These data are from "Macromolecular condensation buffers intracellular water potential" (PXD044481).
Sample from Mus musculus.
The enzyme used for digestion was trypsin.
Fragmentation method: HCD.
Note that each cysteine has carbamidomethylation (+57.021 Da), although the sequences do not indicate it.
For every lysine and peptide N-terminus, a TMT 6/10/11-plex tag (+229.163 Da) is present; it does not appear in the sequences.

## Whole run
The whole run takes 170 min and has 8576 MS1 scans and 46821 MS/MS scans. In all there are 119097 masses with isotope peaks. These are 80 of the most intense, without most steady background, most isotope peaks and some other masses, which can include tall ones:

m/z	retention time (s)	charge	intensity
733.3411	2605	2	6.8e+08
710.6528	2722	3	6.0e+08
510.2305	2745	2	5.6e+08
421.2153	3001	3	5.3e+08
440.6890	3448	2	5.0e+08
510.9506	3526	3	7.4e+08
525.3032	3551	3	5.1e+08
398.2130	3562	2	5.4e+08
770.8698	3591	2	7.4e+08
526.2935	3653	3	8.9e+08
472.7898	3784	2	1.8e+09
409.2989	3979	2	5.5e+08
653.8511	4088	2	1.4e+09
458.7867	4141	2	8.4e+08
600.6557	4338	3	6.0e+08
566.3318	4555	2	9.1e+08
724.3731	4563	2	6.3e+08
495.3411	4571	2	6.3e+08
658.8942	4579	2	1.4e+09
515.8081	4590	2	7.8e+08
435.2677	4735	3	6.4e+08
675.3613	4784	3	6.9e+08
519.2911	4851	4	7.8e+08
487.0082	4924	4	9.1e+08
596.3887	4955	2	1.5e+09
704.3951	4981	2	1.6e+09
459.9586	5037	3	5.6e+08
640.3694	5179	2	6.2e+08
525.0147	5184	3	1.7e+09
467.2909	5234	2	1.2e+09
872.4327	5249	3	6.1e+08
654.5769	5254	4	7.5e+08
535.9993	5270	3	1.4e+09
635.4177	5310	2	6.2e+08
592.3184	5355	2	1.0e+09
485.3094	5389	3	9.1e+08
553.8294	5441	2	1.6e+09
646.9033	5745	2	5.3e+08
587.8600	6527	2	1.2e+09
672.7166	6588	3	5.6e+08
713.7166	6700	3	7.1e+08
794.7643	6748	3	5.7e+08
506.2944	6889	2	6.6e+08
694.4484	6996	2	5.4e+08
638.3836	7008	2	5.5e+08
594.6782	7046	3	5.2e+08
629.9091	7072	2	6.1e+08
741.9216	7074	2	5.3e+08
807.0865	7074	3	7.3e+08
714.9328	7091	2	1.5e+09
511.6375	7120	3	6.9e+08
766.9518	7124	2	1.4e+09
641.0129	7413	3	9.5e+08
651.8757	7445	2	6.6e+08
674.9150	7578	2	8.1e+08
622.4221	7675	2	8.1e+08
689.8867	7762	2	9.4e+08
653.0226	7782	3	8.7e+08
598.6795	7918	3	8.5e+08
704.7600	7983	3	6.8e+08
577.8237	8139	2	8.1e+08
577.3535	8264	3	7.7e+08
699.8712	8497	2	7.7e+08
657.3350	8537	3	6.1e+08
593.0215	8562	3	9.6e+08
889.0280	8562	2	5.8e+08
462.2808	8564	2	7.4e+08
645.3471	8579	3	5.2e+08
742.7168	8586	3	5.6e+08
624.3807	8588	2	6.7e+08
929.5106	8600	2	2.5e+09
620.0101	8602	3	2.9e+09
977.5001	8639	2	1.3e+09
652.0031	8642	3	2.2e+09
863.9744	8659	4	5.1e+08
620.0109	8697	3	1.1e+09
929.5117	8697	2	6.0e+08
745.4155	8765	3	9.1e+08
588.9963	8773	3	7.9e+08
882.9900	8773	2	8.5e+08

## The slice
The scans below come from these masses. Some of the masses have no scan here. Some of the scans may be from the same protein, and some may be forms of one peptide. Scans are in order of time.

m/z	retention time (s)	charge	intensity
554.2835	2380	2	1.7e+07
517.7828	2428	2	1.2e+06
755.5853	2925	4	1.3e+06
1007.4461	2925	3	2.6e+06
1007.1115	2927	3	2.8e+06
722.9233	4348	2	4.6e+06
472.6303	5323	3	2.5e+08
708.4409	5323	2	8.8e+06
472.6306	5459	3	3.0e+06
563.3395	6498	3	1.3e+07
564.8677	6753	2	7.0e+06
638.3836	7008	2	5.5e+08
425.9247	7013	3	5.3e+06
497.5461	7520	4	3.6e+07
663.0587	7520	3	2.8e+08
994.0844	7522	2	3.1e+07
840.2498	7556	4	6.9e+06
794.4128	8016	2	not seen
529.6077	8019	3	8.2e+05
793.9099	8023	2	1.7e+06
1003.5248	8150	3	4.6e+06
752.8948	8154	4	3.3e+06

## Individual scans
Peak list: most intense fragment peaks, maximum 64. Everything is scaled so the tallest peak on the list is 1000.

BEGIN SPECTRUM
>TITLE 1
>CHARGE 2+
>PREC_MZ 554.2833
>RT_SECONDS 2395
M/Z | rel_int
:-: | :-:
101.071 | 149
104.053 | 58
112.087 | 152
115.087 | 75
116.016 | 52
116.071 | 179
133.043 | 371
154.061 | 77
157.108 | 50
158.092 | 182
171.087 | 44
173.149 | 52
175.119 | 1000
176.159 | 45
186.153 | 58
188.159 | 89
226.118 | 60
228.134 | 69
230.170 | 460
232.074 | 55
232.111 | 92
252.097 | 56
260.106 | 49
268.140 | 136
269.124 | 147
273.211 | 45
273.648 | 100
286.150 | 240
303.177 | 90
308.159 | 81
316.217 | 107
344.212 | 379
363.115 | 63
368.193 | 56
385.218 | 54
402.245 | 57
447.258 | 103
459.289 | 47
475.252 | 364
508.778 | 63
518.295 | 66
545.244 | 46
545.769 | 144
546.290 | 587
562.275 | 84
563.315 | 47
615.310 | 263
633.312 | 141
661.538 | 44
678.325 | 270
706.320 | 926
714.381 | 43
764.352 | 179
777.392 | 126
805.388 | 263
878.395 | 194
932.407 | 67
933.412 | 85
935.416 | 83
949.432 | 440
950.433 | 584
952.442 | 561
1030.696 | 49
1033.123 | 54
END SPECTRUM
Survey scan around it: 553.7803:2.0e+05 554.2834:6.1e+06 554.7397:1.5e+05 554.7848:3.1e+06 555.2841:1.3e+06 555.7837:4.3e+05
Fragment annotation:
175.119  y1 +R
303.177  y2 +Q
402.245  y3 +V
562.275  y4 +C
633.312  y5 +A
764.352  y6 +M
344.212  b1 +N
475.252  b2 +M
546.290  b3 +A
706.320  b4 +C
805.388  b5 +V
157.108  y1-H2O
158.092  y1-NH3
286.150  y2-NH3
385.218  y3-NH3
545.244  y4-NH3
316.217  a1
447.258  a2
518.295  a3
678.325  a4
777.392  a5
545.769  prec-NH3^2
228.134  VQ internal
232.074  AC internal
232.111  CV-CO internal
260.106  CV internal
363.115  MAC internal
101.071  imm. Q
104.053  imm. M
112.087  imm. R-NH3
133.043  imm. C(cam)
230.170  intact tag
Shortlist:
* NMACVQR 99%
Protein: Transgelin-2 (Tagln2, Q9WVA4)

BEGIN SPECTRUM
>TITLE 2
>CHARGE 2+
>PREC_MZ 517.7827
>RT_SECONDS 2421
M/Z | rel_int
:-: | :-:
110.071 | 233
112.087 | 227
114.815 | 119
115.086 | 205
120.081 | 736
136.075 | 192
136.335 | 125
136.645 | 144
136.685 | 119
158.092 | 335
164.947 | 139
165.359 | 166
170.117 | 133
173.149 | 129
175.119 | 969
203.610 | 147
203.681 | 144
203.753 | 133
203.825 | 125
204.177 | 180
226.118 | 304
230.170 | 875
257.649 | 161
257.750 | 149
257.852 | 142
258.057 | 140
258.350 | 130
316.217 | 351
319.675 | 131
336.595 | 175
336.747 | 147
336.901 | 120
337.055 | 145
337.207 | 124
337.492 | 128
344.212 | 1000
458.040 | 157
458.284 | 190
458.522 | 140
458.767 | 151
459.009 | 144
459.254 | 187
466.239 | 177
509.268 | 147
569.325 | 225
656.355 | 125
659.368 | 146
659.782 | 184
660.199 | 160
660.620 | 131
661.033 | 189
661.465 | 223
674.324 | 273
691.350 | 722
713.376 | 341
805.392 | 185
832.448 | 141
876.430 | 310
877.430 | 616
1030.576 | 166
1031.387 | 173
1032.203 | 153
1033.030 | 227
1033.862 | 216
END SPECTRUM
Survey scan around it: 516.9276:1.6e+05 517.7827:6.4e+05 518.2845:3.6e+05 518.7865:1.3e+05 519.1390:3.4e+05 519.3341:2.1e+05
Fragment annotation:
175.119  y1 +R
466.239  y4 +SGF
691.350  y6 +PQ
344.212  b1 +N
569.325  b3 +PQ
656.355  b4 +S
713.376  b5 +G
158.092  y1-NH3
674.324  y6-NH3
316.217  a1
509.268  prec-NH3^2
112.087  imm. R-NH3
120.081  imm. F
230.170  intact tag
Shortlist:
* NPQSGFR 90%
Protein: 85/88 kDa calcium-independent phospholipase A2 (Pla2g6, P97819)

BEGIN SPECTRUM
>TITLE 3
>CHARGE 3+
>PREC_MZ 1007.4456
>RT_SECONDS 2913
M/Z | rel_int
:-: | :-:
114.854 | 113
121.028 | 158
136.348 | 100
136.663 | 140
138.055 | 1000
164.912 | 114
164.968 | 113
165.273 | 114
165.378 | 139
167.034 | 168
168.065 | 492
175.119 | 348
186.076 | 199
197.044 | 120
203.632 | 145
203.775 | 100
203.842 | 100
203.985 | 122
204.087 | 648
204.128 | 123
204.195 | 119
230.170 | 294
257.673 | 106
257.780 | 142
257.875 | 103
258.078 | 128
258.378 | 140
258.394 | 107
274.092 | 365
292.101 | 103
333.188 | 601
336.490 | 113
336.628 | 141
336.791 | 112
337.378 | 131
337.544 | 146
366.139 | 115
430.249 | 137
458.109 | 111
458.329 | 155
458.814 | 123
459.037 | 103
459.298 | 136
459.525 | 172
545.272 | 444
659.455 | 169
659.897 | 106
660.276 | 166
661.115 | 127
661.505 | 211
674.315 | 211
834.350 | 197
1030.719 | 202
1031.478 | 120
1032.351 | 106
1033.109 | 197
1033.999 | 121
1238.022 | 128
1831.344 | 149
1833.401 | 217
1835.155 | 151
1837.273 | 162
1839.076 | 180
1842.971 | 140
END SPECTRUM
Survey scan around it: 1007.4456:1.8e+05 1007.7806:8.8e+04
Fragment annotation:
175.119  y1 +R
333.188  y3 +SA
430.249  b2 +AE
545.272  b3 +D
674.315  b4 +E
834.350  b5 +C
230.170  intact tag
Shortlist:
* AEDECPSAAAASGAPGSRGDEEEPDSAR as its M+2 isotope 60%
Protein: PRKC apoptosis WT1 regulator protein (Pawr, Q925B0), if the peptide is right

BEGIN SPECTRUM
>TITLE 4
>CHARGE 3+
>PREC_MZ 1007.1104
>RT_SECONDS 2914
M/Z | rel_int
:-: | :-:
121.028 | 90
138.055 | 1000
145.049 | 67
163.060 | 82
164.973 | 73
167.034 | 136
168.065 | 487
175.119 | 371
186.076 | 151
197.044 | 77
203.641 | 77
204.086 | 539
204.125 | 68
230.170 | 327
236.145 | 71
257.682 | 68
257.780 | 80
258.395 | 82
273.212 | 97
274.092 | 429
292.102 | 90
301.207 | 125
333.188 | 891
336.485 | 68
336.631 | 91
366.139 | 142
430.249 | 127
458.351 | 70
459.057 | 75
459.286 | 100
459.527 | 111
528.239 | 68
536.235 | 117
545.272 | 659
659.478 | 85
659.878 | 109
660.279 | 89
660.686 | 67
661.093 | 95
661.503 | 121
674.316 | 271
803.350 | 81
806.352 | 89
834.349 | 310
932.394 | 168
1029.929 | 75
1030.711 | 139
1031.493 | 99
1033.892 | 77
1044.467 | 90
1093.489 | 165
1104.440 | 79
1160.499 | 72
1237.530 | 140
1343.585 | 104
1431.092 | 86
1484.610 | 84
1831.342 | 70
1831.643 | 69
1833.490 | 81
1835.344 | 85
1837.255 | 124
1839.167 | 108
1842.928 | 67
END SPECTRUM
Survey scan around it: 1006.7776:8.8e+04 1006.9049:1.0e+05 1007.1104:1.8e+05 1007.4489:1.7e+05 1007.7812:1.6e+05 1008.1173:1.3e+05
Fragment annotation:
175.119  y1 +R
333.188  y3 +SA
803.350  y7
932.394  y8 +E
1104.440  y10 +GD
1044.467  y22^2
301.207  b1 +A
430.249  b2 +E
545.272  b3 +D
674.316  b4 +E
834.349  b5 +C
1160.499  b9
1237.530  b23^2
528.239  y5-NH3
1484.610  y14-NH3
806.352  y16-H2O^2
273.212  a1
230.170  intact tag
Shortlist:
* AEDECPSAAAASGAPGSRGDEEEPDSAR as its M+1 isotope 90%
Protein: PRKC apoptosis WT1 regulator protein (Pawr, Q925B0)

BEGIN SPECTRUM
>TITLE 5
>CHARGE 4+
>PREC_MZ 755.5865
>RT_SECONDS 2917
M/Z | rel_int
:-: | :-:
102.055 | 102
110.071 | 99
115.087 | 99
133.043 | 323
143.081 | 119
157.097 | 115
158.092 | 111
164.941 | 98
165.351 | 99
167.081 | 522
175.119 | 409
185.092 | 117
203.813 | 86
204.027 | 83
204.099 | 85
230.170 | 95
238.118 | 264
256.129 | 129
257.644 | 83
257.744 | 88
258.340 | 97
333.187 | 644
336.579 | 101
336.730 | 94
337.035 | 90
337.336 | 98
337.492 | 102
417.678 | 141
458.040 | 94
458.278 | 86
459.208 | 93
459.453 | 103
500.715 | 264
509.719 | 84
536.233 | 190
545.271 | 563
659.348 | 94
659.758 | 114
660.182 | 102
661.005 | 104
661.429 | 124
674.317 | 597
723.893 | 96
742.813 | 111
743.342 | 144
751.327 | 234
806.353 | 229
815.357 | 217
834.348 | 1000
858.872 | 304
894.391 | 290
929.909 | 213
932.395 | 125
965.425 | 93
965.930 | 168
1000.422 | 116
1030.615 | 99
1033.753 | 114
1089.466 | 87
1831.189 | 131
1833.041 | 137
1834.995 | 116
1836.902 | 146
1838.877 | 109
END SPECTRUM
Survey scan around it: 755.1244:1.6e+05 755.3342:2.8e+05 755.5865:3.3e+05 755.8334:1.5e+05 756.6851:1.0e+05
Fragment annotation:
175.119  y1 +R
333.187  y3 +SA
932.395  y8
751.327  y14^2
815.357  y16^2 +GA
858.872  y17^2 +S
894.391  y18^2 +A
929.909  y19^2 +A
965.425  y20^2 +A
545.271  b3 +AED
674.317  b4 +E
834.348  b5 +C
1089.466  b8 +PSA
158.092  y1-NH3
742.813  y14-NH3^2
806.353  y16-H2O^2
1000.422  b7-H2O
115.087  AA-CO internal
143.081  AA internal
157.097  PS-CO internal
167.081  PS-H2O internal
185.092  PS internal
238.118  PSA-H2O internal
256.129  PSA internal
102.055  imm. E
133.043  imm. C(cam)
230.170  intact tag
965.930  y20^2 M+1
Shortlist:
* AEDECPSAAAASGAPGSRGDEEEPDSAR as its M+1 isotope 90%
Protein: PRKC apoptosis WT1 regulator protein (Pawr, Q925B0)

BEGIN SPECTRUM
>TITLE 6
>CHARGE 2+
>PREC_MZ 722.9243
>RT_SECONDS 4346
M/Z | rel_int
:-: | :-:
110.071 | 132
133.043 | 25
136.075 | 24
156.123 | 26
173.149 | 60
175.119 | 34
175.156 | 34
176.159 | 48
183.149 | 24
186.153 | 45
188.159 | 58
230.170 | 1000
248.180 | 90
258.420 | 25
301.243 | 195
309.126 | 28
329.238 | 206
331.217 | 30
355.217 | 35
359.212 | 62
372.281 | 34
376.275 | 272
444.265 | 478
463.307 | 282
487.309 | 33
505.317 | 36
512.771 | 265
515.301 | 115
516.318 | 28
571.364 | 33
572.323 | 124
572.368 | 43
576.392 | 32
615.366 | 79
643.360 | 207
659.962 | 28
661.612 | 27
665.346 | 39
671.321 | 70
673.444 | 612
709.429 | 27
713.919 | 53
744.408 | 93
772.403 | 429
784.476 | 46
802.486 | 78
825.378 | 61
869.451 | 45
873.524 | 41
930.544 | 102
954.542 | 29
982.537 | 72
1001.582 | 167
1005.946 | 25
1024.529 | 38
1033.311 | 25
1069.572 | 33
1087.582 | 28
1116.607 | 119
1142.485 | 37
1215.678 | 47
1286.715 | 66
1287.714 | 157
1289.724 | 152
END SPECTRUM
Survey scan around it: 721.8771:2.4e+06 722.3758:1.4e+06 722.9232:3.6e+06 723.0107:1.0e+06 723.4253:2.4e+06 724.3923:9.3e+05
Fragment annotation:
376.275  y1 +K
463.307  y2 +S
576.392  y3 +I
673.444  y4 +P
802.486  y5 +E
873.524  y6 +A
930.544  y7 +G
1001.582  y8 +A
1116.607  y9 +D
329.238  b1 +V
444.265  b2 +D
515.301  b3 +A
572.323  b4 +G
643.360  b5 +A
772.403  b6 +E
869.451  b7 +P
982.537  b8 +I
1069.572  b9 +S
784.476  y5-H2O
301.243  a1
487.309  a3
615.366  a5
744.408  a6
954.542  a8
713.919  prec-H2O^2
230.170  intact tag
Shortlist:
* VDAGAEPISK 99%
Protein: tRNA methyltransferase 10 homolog A (Trmt10a, A0A0R4J205)

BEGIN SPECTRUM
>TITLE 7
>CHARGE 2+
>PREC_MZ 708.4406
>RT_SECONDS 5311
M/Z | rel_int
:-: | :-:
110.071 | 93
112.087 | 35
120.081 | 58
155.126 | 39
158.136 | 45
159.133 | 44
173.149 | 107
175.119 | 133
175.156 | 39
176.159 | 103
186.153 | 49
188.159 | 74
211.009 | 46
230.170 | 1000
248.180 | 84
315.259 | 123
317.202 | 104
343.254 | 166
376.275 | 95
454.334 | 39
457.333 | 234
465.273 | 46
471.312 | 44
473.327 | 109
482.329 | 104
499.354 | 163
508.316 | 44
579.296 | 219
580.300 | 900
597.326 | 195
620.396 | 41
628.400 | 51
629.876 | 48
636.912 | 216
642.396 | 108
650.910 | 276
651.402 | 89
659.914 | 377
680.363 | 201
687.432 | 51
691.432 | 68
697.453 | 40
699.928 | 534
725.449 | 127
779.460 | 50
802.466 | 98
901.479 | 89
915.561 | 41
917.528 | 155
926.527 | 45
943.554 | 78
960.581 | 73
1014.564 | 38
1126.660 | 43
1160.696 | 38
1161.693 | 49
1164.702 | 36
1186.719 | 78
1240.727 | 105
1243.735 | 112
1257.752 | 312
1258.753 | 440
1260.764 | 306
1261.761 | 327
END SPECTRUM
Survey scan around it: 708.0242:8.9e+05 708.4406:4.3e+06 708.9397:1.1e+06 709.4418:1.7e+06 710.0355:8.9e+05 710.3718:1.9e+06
Fragment annotation:
473.327  y2 +KP
620.396  y3 +F
691.432  y4 +A
917.528  y6 +PE
343.254  b1 +I
499.354  b2 +R
725.449  b4 +PE
943.554  b6 +AF
650.910  b7^2 +K
802.466  y5-H2O
482.329  b2-NH3
779.460  b5-NH3
926.527  b6-NH3
642.396  b7-NH3^2
315.259  a1
697.453  a4
915.561  a6
699.928  prec-NH3^2
112.087  imm. R-NH3
120.081  imm. F
230.170  intact tag
Shortlist:
* IRPEAFKP 99%
Protein: Angiopoietin-related protein 7 (Angptl7, Q8R1Q3)

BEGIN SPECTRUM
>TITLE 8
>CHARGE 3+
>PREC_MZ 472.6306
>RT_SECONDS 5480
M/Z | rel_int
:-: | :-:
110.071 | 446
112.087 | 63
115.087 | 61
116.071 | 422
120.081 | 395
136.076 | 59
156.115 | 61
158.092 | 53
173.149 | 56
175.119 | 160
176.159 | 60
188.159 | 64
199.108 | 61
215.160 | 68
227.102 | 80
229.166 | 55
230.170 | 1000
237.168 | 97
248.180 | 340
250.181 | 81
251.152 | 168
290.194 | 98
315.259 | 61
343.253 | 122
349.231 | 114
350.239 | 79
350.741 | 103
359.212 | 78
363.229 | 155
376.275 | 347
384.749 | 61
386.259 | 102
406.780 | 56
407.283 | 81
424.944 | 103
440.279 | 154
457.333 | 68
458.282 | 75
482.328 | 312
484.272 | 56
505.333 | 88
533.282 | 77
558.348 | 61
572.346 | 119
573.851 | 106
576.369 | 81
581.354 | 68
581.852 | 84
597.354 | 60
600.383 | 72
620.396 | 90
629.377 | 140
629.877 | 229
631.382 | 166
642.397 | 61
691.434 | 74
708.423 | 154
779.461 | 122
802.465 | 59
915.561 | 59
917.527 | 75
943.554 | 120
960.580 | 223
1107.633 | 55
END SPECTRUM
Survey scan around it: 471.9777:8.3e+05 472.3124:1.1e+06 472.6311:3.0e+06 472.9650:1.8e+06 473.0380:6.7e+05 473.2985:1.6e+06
The same neutral mass as scan 7, at another charge, but 3 min later. Recurring here: that scan's b1, b6, y3, y4 and y6.
Fragment annotation:
116.071  y1 +P
237.168  y2^2 +K
620.396  y3 +F
691.434  y4 +A
917.527  y6 +PE
343.253  b1 +I
250.181  b2^2 +R
363.229  b4^2 +PE
943.554  b6 +AF
802.465  y5-H2O
482.328  b2-NH3
290.194  b3-NH3^2
708.423  b4-NH3
779.461  b5-NH3
642.397  b7-NH3^2
315.259  a1
915.561  a6
576.369  AFK internal
112.087  imm. R-NH3
120.081  imm. F
230.170  intact tag
Shortlist:
* IRPEAFKP 99%
Protein: Angiopoietin-related protein 7 (Angptl7, Q8R1Q3)

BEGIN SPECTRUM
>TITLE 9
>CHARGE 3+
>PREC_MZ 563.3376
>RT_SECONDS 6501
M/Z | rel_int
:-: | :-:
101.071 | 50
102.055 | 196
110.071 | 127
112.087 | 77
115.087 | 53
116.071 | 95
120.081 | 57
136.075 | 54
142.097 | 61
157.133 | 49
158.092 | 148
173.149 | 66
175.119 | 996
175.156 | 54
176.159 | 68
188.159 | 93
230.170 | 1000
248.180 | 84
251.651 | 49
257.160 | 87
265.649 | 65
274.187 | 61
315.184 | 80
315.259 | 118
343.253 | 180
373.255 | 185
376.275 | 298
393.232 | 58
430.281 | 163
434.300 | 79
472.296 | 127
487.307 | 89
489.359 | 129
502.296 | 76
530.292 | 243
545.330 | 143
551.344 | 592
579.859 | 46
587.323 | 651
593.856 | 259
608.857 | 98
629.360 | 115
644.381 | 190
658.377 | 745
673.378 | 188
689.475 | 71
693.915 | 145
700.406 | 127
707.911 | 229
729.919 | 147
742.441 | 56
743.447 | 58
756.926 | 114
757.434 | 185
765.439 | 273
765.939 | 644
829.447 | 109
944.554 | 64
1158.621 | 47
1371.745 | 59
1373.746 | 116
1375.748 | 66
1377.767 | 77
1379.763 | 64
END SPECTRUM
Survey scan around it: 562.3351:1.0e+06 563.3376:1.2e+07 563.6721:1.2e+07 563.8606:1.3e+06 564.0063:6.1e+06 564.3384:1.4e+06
Fragment annotation:
175.119  y1 +R
274.187  y2 +V
373.255  y3 +V
502.296  y4 +E
251.651  y4^2
430.281  y5^2 +K
551.344  y7^2 +LE
608.857  y8^2 +D
673.378  y9^2 +E
343.253  b1 +I
472.296  b2 +E
587.323  b3 +D
700.406  b4 +L
829.447  b5 +E
593.856  b6^2 +K
658.377  b7^2 +E
707.911  b8^2 +V
158.092  y1-NH3
257.160  y2-NH3
315.259  a1
487.307  EK internal
102.055  imm. E
112.087  imm. R-NH3
230.170  intact tag
Shortlist:
* IEDLEKEVVR 99%
Protein: PRKC apoptosis WT1 regulator protein (Pawr, Q925B0)

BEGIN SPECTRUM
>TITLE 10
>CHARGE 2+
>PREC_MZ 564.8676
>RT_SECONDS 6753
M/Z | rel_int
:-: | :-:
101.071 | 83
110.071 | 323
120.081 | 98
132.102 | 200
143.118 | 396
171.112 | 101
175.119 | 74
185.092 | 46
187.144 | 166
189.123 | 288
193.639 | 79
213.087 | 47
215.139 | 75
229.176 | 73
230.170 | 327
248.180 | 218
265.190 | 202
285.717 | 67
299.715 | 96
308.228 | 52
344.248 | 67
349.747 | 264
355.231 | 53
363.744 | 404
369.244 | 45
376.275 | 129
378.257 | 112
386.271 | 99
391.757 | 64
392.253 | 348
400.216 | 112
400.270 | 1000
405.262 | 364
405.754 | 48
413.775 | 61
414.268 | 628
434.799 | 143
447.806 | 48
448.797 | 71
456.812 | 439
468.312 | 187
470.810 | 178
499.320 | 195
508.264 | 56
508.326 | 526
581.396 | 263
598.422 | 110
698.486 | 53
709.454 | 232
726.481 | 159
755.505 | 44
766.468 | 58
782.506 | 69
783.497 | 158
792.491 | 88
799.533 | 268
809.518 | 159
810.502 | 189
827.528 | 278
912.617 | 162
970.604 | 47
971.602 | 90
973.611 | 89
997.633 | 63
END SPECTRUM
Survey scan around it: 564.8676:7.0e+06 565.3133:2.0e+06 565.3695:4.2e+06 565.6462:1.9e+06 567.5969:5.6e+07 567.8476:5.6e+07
Fragment annotation:
132.102  y1 +I
189.123  y2 +G
386.271  b1 +R
598.422  b3 +VL
726.481  b4 +Q
363.744  b4^2
827.528  b5 +T
414.268  b5^2
470.810  b6^2 +I
997.633  b7 +G
499.320  b7^2
171.112  y2-H2O
468.312  b2-NH3
581.396  b3-NH3
709.454  b4-NH3
355.231  b4-NH3^2
809.518  b5-H2O
810.502  b5-NH3
405.262  b5-H2O^2
405.754  b5-NH3^2
698.486  a4
799.533  a5
400.216  QTIG internal
101.071  imm. Q
230.170  intact tag
Shortlist:
* RVLQTIGI 99%
Protein: Importin-9 (Ipo9, Q91YE6)

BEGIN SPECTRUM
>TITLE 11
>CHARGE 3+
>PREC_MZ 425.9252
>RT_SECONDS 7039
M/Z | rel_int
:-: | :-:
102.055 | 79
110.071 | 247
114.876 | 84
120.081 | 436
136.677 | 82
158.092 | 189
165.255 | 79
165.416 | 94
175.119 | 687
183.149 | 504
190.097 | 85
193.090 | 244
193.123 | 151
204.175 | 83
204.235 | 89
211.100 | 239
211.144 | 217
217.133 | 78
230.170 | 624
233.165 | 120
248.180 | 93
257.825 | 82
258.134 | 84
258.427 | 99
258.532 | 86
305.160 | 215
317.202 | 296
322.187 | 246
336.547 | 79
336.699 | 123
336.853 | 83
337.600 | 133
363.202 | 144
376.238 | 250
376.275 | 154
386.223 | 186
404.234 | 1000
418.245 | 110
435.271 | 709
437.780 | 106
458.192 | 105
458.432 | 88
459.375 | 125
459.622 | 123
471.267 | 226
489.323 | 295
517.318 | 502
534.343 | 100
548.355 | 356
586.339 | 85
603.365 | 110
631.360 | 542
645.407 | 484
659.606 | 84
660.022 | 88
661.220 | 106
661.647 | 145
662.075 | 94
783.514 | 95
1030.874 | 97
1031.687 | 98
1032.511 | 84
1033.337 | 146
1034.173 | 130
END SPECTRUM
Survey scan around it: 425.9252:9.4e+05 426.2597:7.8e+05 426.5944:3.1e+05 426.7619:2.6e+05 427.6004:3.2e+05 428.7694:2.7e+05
Fragment annotation:
175.119  y1 +R
322.187  y2 +F
435.271  y3 +L
548.355  y4 +I
645.407  y5 +P
317.202  b1 +S
404.234  b2 +S
517.318  b3 +L
631.360  b4 +N
158.092  y1-NH3
305.160  y2-NH3
418.245  y3-NH3
386.223  b2-H2O
376.238  a2
489.323  a3
603.365  a4
183.149  PI-CO internal
211.144  PI internal
120.081  imm. F
230.170  intact tag
Shortlist:
* SSLNPILFR 99%
Protein: Dolichyl-diphosphooligosaccharide--protein glycosyltransferase 48 kDa subunit (Ddost, O54734)

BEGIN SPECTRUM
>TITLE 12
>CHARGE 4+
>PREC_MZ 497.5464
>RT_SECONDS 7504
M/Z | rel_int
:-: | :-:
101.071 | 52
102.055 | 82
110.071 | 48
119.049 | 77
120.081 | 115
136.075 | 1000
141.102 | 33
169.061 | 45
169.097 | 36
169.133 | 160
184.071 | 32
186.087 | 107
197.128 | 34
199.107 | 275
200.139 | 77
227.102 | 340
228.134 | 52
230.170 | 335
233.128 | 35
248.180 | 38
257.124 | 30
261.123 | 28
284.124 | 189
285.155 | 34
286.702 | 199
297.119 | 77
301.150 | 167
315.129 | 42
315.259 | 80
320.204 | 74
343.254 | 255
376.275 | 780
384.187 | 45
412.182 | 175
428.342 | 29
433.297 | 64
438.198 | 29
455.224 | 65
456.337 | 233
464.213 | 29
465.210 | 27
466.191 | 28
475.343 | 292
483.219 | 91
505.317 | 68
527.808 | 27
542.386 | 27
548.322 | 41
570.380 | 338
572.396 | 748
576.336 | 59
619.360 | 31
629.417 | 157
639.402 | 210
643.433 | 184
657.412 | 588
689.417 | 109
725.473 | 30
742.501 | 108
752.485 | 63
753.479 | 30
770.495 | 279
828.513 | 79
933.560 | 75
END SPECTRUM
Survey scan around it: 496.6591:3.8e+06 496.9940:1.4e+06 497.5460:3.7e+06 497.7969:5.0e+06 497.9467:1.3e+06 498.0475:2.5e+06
Fragment annotation:
376.275  y1 +K
475.343  y2 +V
572.396  y3 +P
286.702  y3^2
643.433  y4 +A
828.513  y6 +GQ
527.808  y8^2 +PE
343.254  b1 +L
456.337  b2 +I
570.380  b3 +N
657.412  b4 +S
770.495  b5 +L
933.560  b6 +Y
639.402  b4-H2O
752.485  b5-H2O
315.259  a1
428.342  a2
542.386  a3
629.417  a4
742.501  a5
141.102  AP-CO internal
169.097  AP internal
169.133  PV-CO internal
186.087  GQ internal
197.128  PV internal
199.107  PE-CO internal
200.139  IN-CO internal
227.102  PE internal
228.134  IN internal
233.128  YP-CO internal
257.124  GQA internal
261.123  YP internal
284.124  PEG internal
297.119  EGQ-H2O internal
315.129  EGQ internal
412.182  PEGQ internal
483.219  PEGQA internal
101.071  imm. Q
102.055  imm. E
136.075  imm. Y
230.170  intact tag
Shortlist:
* LINSLYPEGQAPVK 99%
Protein: Transgelin-2 (Tagln2, Q9WVA4)

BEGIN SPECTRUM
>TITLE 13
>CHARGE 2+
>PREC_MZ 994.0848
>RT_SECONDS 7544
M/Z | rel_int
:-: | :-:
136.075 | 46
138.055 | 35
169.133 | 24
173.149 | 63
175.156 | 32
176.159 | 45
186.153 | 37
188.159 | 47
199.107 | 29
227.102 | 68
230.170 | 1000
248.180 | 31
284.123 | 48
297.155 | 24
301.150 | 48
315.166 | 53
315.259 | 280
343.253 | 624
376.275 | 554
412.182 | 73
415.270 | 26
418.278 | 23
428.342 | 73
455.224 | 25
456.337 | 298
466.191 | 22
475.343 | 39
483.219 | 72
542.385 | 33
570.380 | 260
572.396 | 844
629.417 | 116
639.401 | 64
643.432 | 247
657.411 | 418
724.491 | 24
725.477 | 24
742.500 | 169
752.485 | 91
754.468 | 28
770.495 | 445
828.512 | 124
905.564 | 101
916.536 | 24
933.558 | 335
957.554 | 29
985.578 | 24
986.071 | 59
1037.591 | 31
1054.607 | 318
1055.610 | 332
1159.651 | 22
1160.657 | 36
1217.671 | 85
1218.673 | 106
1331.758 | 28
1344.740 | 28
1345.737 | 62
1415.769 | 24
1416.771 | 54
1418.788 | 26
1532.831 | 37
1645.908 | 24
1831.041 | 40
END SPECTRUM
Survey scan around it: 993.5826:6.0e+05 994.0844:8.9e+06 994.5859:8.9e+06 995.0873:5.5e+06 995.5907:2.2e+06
Same neutral mass as scan 12, at another charge. Recurring here: scan 12's b4, b5, b6, y1, y2, y3, y4 and y6.
Fragment annotation:
376.275  y1 +K
475.343  y2 +V
572.396  y3 +P
643.432  y4 +A
828.512  y6 +GQ
957.554  y7 +E
1054.607  y8 +P
1217.671  y9 +Y
343.253  b1 +L
456.337  b2 +I
570.380  b3 +N
657.411  b4 +S
770.495  b5 +L
933.558  b6 +Y
1159.651  b8 +PE
1344.740  b10 +GQ
1415.769  b11 +A
754.468  y5-NH3
639.401  b4-H2O
752.485  b5-H2O
916.536  b6-NH3
315.259  a1
428.342  a2
542.385  a3
629.417  a4
742.500  a5
905.564  a6
985.578  prec-NH3^2
199.107  PE-CO internal
227.102  PE internal
284.123  PEG internal
297.155  QAP internal
315.166  INS internal
412.182  PEGQ internal
483.219  PEGQA internal
136.075  imm. Y
230.170  intact tag
1055.610  y8 M+1
1218.673  y9 M+1
Shortlist:
* LINSLYPEGQAPVK 99%
Protein: Transgelin-2 (Tagln2, Q9WVA4)

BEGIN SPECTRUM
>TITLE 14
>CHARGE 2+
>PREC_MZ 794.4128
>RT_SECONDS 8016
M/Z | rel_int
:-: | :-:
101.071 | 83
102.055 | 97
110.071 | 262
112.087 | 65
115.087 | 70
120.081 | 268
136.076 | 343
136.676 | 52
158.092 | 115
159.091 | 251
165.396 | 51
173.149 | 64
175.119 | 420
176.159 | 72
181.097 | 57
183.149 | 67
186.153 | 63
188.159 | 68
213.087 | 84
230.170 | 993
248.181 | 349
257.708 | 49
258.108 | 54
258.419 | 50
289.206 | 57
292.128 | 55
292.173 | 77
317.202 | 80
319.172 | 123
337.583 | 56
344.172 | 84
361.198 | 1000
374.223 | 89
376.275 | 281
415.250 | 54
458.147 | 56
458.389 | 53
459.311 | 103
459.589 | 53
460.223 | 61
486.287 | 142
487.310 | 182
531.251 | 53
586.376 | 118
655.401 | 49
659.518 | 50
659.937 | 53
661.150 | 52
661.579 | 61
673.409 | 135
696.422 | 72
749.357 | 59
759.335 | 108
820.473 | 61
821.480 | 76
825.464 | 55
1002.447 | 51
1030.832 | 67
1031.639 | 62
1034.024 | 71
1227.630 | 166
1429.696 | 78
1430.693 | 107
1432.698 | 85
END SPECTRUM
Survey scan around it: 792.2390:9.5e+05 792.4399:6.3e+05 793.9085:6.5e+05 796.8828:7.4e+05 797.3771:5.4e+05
Fragment annotation:
175.119  y1 +R
361.198  y2 +W
317.202  b1 +S
374.223  b2 +G
487.310  b3 +L
586.376  b4 +V
673.409  b5 +S
820.473  b6 +F
158.092  y1-NH3
344.172  y2-NH3
655.401  b5-H2O
289.206  a1
459.311  a3
292.128  YQ internal
101.071  imm. Q
112.087  imm. R-NH3
120.081  imm. F
136.076  imm. Y
159.091  imm. W
230.170  intact tag
821.480  b6 M+1
Shortlist:
* SGLVSFYQDWR as its M+1 isotope 99%
Protein: Angiopoietin-related protein 7 (Angptl7, Q8R1Q3)

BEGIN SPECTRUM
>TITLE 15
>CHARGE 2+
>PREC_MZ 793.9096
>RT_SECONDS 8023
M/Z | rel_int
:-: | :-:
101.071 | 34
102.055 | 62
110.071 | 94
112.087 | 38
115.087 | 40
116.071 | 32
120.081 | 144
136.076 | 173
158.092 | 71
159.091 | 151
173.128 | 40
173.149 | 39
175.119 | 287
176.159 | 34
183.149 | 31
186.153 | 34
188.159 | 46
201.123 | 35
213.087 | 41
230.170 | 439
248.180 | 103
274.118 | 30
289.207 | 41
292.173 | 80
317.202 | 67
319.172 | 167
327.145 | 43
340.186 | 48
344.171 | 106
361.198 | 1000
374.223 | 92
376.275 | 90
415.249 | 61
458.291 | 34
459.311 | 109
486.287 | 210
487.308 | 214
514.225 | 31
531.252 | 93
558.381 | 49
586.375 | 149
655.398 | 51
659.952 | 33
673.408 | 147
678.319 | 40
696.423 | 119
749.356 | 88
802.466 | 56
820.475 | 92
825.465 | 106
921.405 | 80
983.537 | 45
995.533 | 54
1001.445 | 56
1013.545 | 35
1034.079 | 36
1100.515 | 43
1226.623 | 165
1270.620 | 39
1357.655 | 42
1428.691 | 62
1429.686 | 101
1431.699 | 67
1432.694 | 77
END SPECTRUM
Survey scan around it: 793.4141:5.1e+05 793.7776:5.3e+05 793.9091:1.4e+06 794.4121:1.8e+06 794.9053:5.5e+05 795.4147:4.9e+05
Fragment annotation:
175.119  y1 +R
361.198  y2 +W
1001.445  y7
1100.515  y8 +V
1270.620  y10 +GL
317.202  b1 +S
374.223  b2 +G
487.308  b3 +L
586.375  b4 +V
673.408  b5 +S
820.475  b6 +F
983.537  b7 +Y
1226.623  b9 +QD
158.092  y1-NH3
344.171  y2-NH3
655.398  b5-H2O
802.466  b6-H2O
289.207  a1
459.311  a3
558.381  a4
101.071  imm. Q
112.087  imm. R-NH3
120.081  imm. F
136.076  imm. Y
159.091  imm. W
230.170  intact tag
Shortlist:
* SGLVSFYQDWR 99%
Protein: Angiopoietin-related protein 7 (Angptl7, Q8R1Q3)

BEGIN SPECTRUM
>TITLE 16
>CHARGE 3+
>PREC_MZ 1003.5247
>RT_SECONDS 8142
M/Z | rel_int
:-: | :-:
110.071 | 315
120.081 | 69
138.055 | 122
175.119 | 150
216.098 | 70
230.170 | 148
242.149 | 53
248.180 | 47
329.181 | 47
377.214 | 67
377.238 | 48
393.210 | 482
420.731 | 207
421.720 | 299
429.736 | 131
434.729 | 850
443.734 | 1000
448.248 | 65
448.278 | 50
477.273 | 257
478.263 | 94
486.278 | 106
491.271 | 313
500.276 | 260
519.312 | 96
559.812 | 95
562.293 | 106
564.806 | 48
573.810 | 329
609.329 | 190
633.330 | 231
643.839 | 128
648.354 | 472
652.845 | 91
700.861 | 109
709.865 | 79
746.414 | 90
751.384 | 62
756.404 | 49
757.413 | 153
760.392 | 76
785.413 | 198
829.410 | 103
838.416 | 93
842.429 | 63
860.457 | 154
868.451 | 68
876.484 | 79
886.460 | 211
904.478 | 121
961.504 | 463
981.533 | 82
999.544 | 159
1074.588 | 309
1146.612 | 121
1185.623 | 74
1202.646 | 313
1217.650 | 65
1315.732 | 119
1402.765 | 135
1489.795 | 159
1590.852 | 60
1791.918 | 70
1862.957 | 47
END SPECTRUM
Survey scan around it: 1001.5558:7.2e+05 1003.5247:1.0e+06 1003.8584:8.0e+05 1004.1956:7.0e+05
Fragment annotation:
175.119  y1 +R
377.214  y3 +TT
448.248  y4 +A
562.293  y5 +N
633.330  y6 +A
746.414  y7 +I
860.457  y8 +N
961.504  y9 +T
1074.588  y10 +I
1202.646  y11 +Q
1315.732  y12 +L
1402.765  y13 +S
1489.795  y14 +S
1590.852  y15 +T
1791.918  y17 +SN
1862.957  y18 +A
377.238  b1 +F
448.278  b2 +A
519.312  b3 +A
648.354  b4 +E
785.413  b5 +H
393.210  b5^2
886.460  b6 +T
443.734  b6^2
999.544  b7 +I
500.276  b7^2
1146.612  b8 +F
573.810  b8^2
1217.650  b9 +A
609.329  b9^2
652.845  b10^2 +S
709.865  b11^2 +N
760.392  b12^2 +T
1185.623  y11-NH3
868.451  b6-H2O
434.729  b6-H2O^2
981.533  b7-H2O
491.271  b7-H2O^2
564.806  b8-H2O^2
643.839  b10-H2O^2
700.861  b11-H2O^2
751.384  b12-H2O^2
838.416  b14-H2O^2
216.098  NT internal
242.149  LQ internal
329.181  SLQ internal
110.071  imm. H
120.081  imm. F
230.170  intact tag
Shortlist:
* FAAEHTIFASNTSSLQITNIANATTR 99%
Protein: Hydroxyacyl-coenzyme A dehydrogenase, mitochondrial (Hadh, Q61425)

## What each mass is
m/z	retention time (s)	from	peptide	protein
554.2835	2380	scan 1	NMACVQR	Tagln2
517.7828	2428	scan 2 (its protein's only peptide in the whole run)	NPQSGFR	Pla2g6 (rests on one peptide)
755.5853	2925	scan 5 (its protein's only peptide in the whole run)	AEDECPSAAAASGAPGSRGDEEEPDSAR as its M+1 isotope	Pawr (rests on one peptide)
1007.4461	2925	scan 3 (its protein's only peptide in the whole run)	AEDECPSAAAASGAPGSRGDEEEPDSAR as its M+2 isotope (uncertain)	Pawr, if the peptide is right (rests on one peptide)
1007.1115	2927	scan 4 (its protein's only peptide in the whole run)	AEDECPSAAAASGAPGSRGDEEEPDSAR as its M+1 isotope	Pawr (rests on one peptide)
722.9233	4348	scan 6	VDAGAEPISK	Trmt10a
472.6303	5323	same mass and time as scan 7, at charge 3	IRPEAFKP	Angptl7
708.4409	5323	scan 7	IRPEAFKP	Angptl7
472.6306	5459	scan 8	IRPEAFKP	Angptl7
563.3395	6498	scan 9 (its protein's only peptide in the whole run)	IEDLEKEVVR	Pawr (rests on one peptide)
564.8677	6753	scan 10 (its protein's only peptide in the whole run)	RVLQTIGI	Ipo9 (rests on one peptide)
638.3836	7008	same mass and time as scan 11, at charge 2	SSLNPILFR	Ddost
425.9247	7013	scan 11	SSLNPILFR	Ddost
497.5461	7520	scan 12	LINSLYPEGQAPVK	Tagln2
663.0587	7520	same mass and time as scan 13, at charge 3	LINSLYPEGQAPVK	Tagln2
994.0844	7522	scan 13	LINSLYPEGQAPVK	Tagln2
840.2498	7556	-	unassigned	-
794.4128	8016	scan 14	SGLVSFYQDWR as its M+1 isotope	Angptl7
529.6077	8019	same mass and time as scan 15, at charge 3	SGLVSFYQDWR	Angptl7
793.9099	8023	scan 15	SGLVSFYQDWR	Angptl7
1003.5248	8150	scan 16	FAAEHTIFASNTSSLQITNIANATTR	Hadh
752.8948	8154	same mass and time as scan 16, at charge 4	FAAEHTIFASNTSSLQITNIANATTR	Hadh

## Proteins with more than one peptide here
- Scans 1, 12 and 13: 2 peptides of Transgelin-2 (Tagln2, Q9WVA4). These scans cover residues 65-78 and 121-127 of its 199 residues.
- Scans 4, 5 and 9: 2 peptides of PRKC apoptosis WT1 regulator protein (Pawr, Q925B0). These scans cover residues 100-127 and 265-274 of its 333 residues. Scan 3 may belong here too.
- Scans 7, 8, 14 and 15: 2 peptides of Angiopoietin-related protein 7 (Angptl7, Q8R1Q3). These scans cover residues 170-180 and 330-337 of its 337 residues.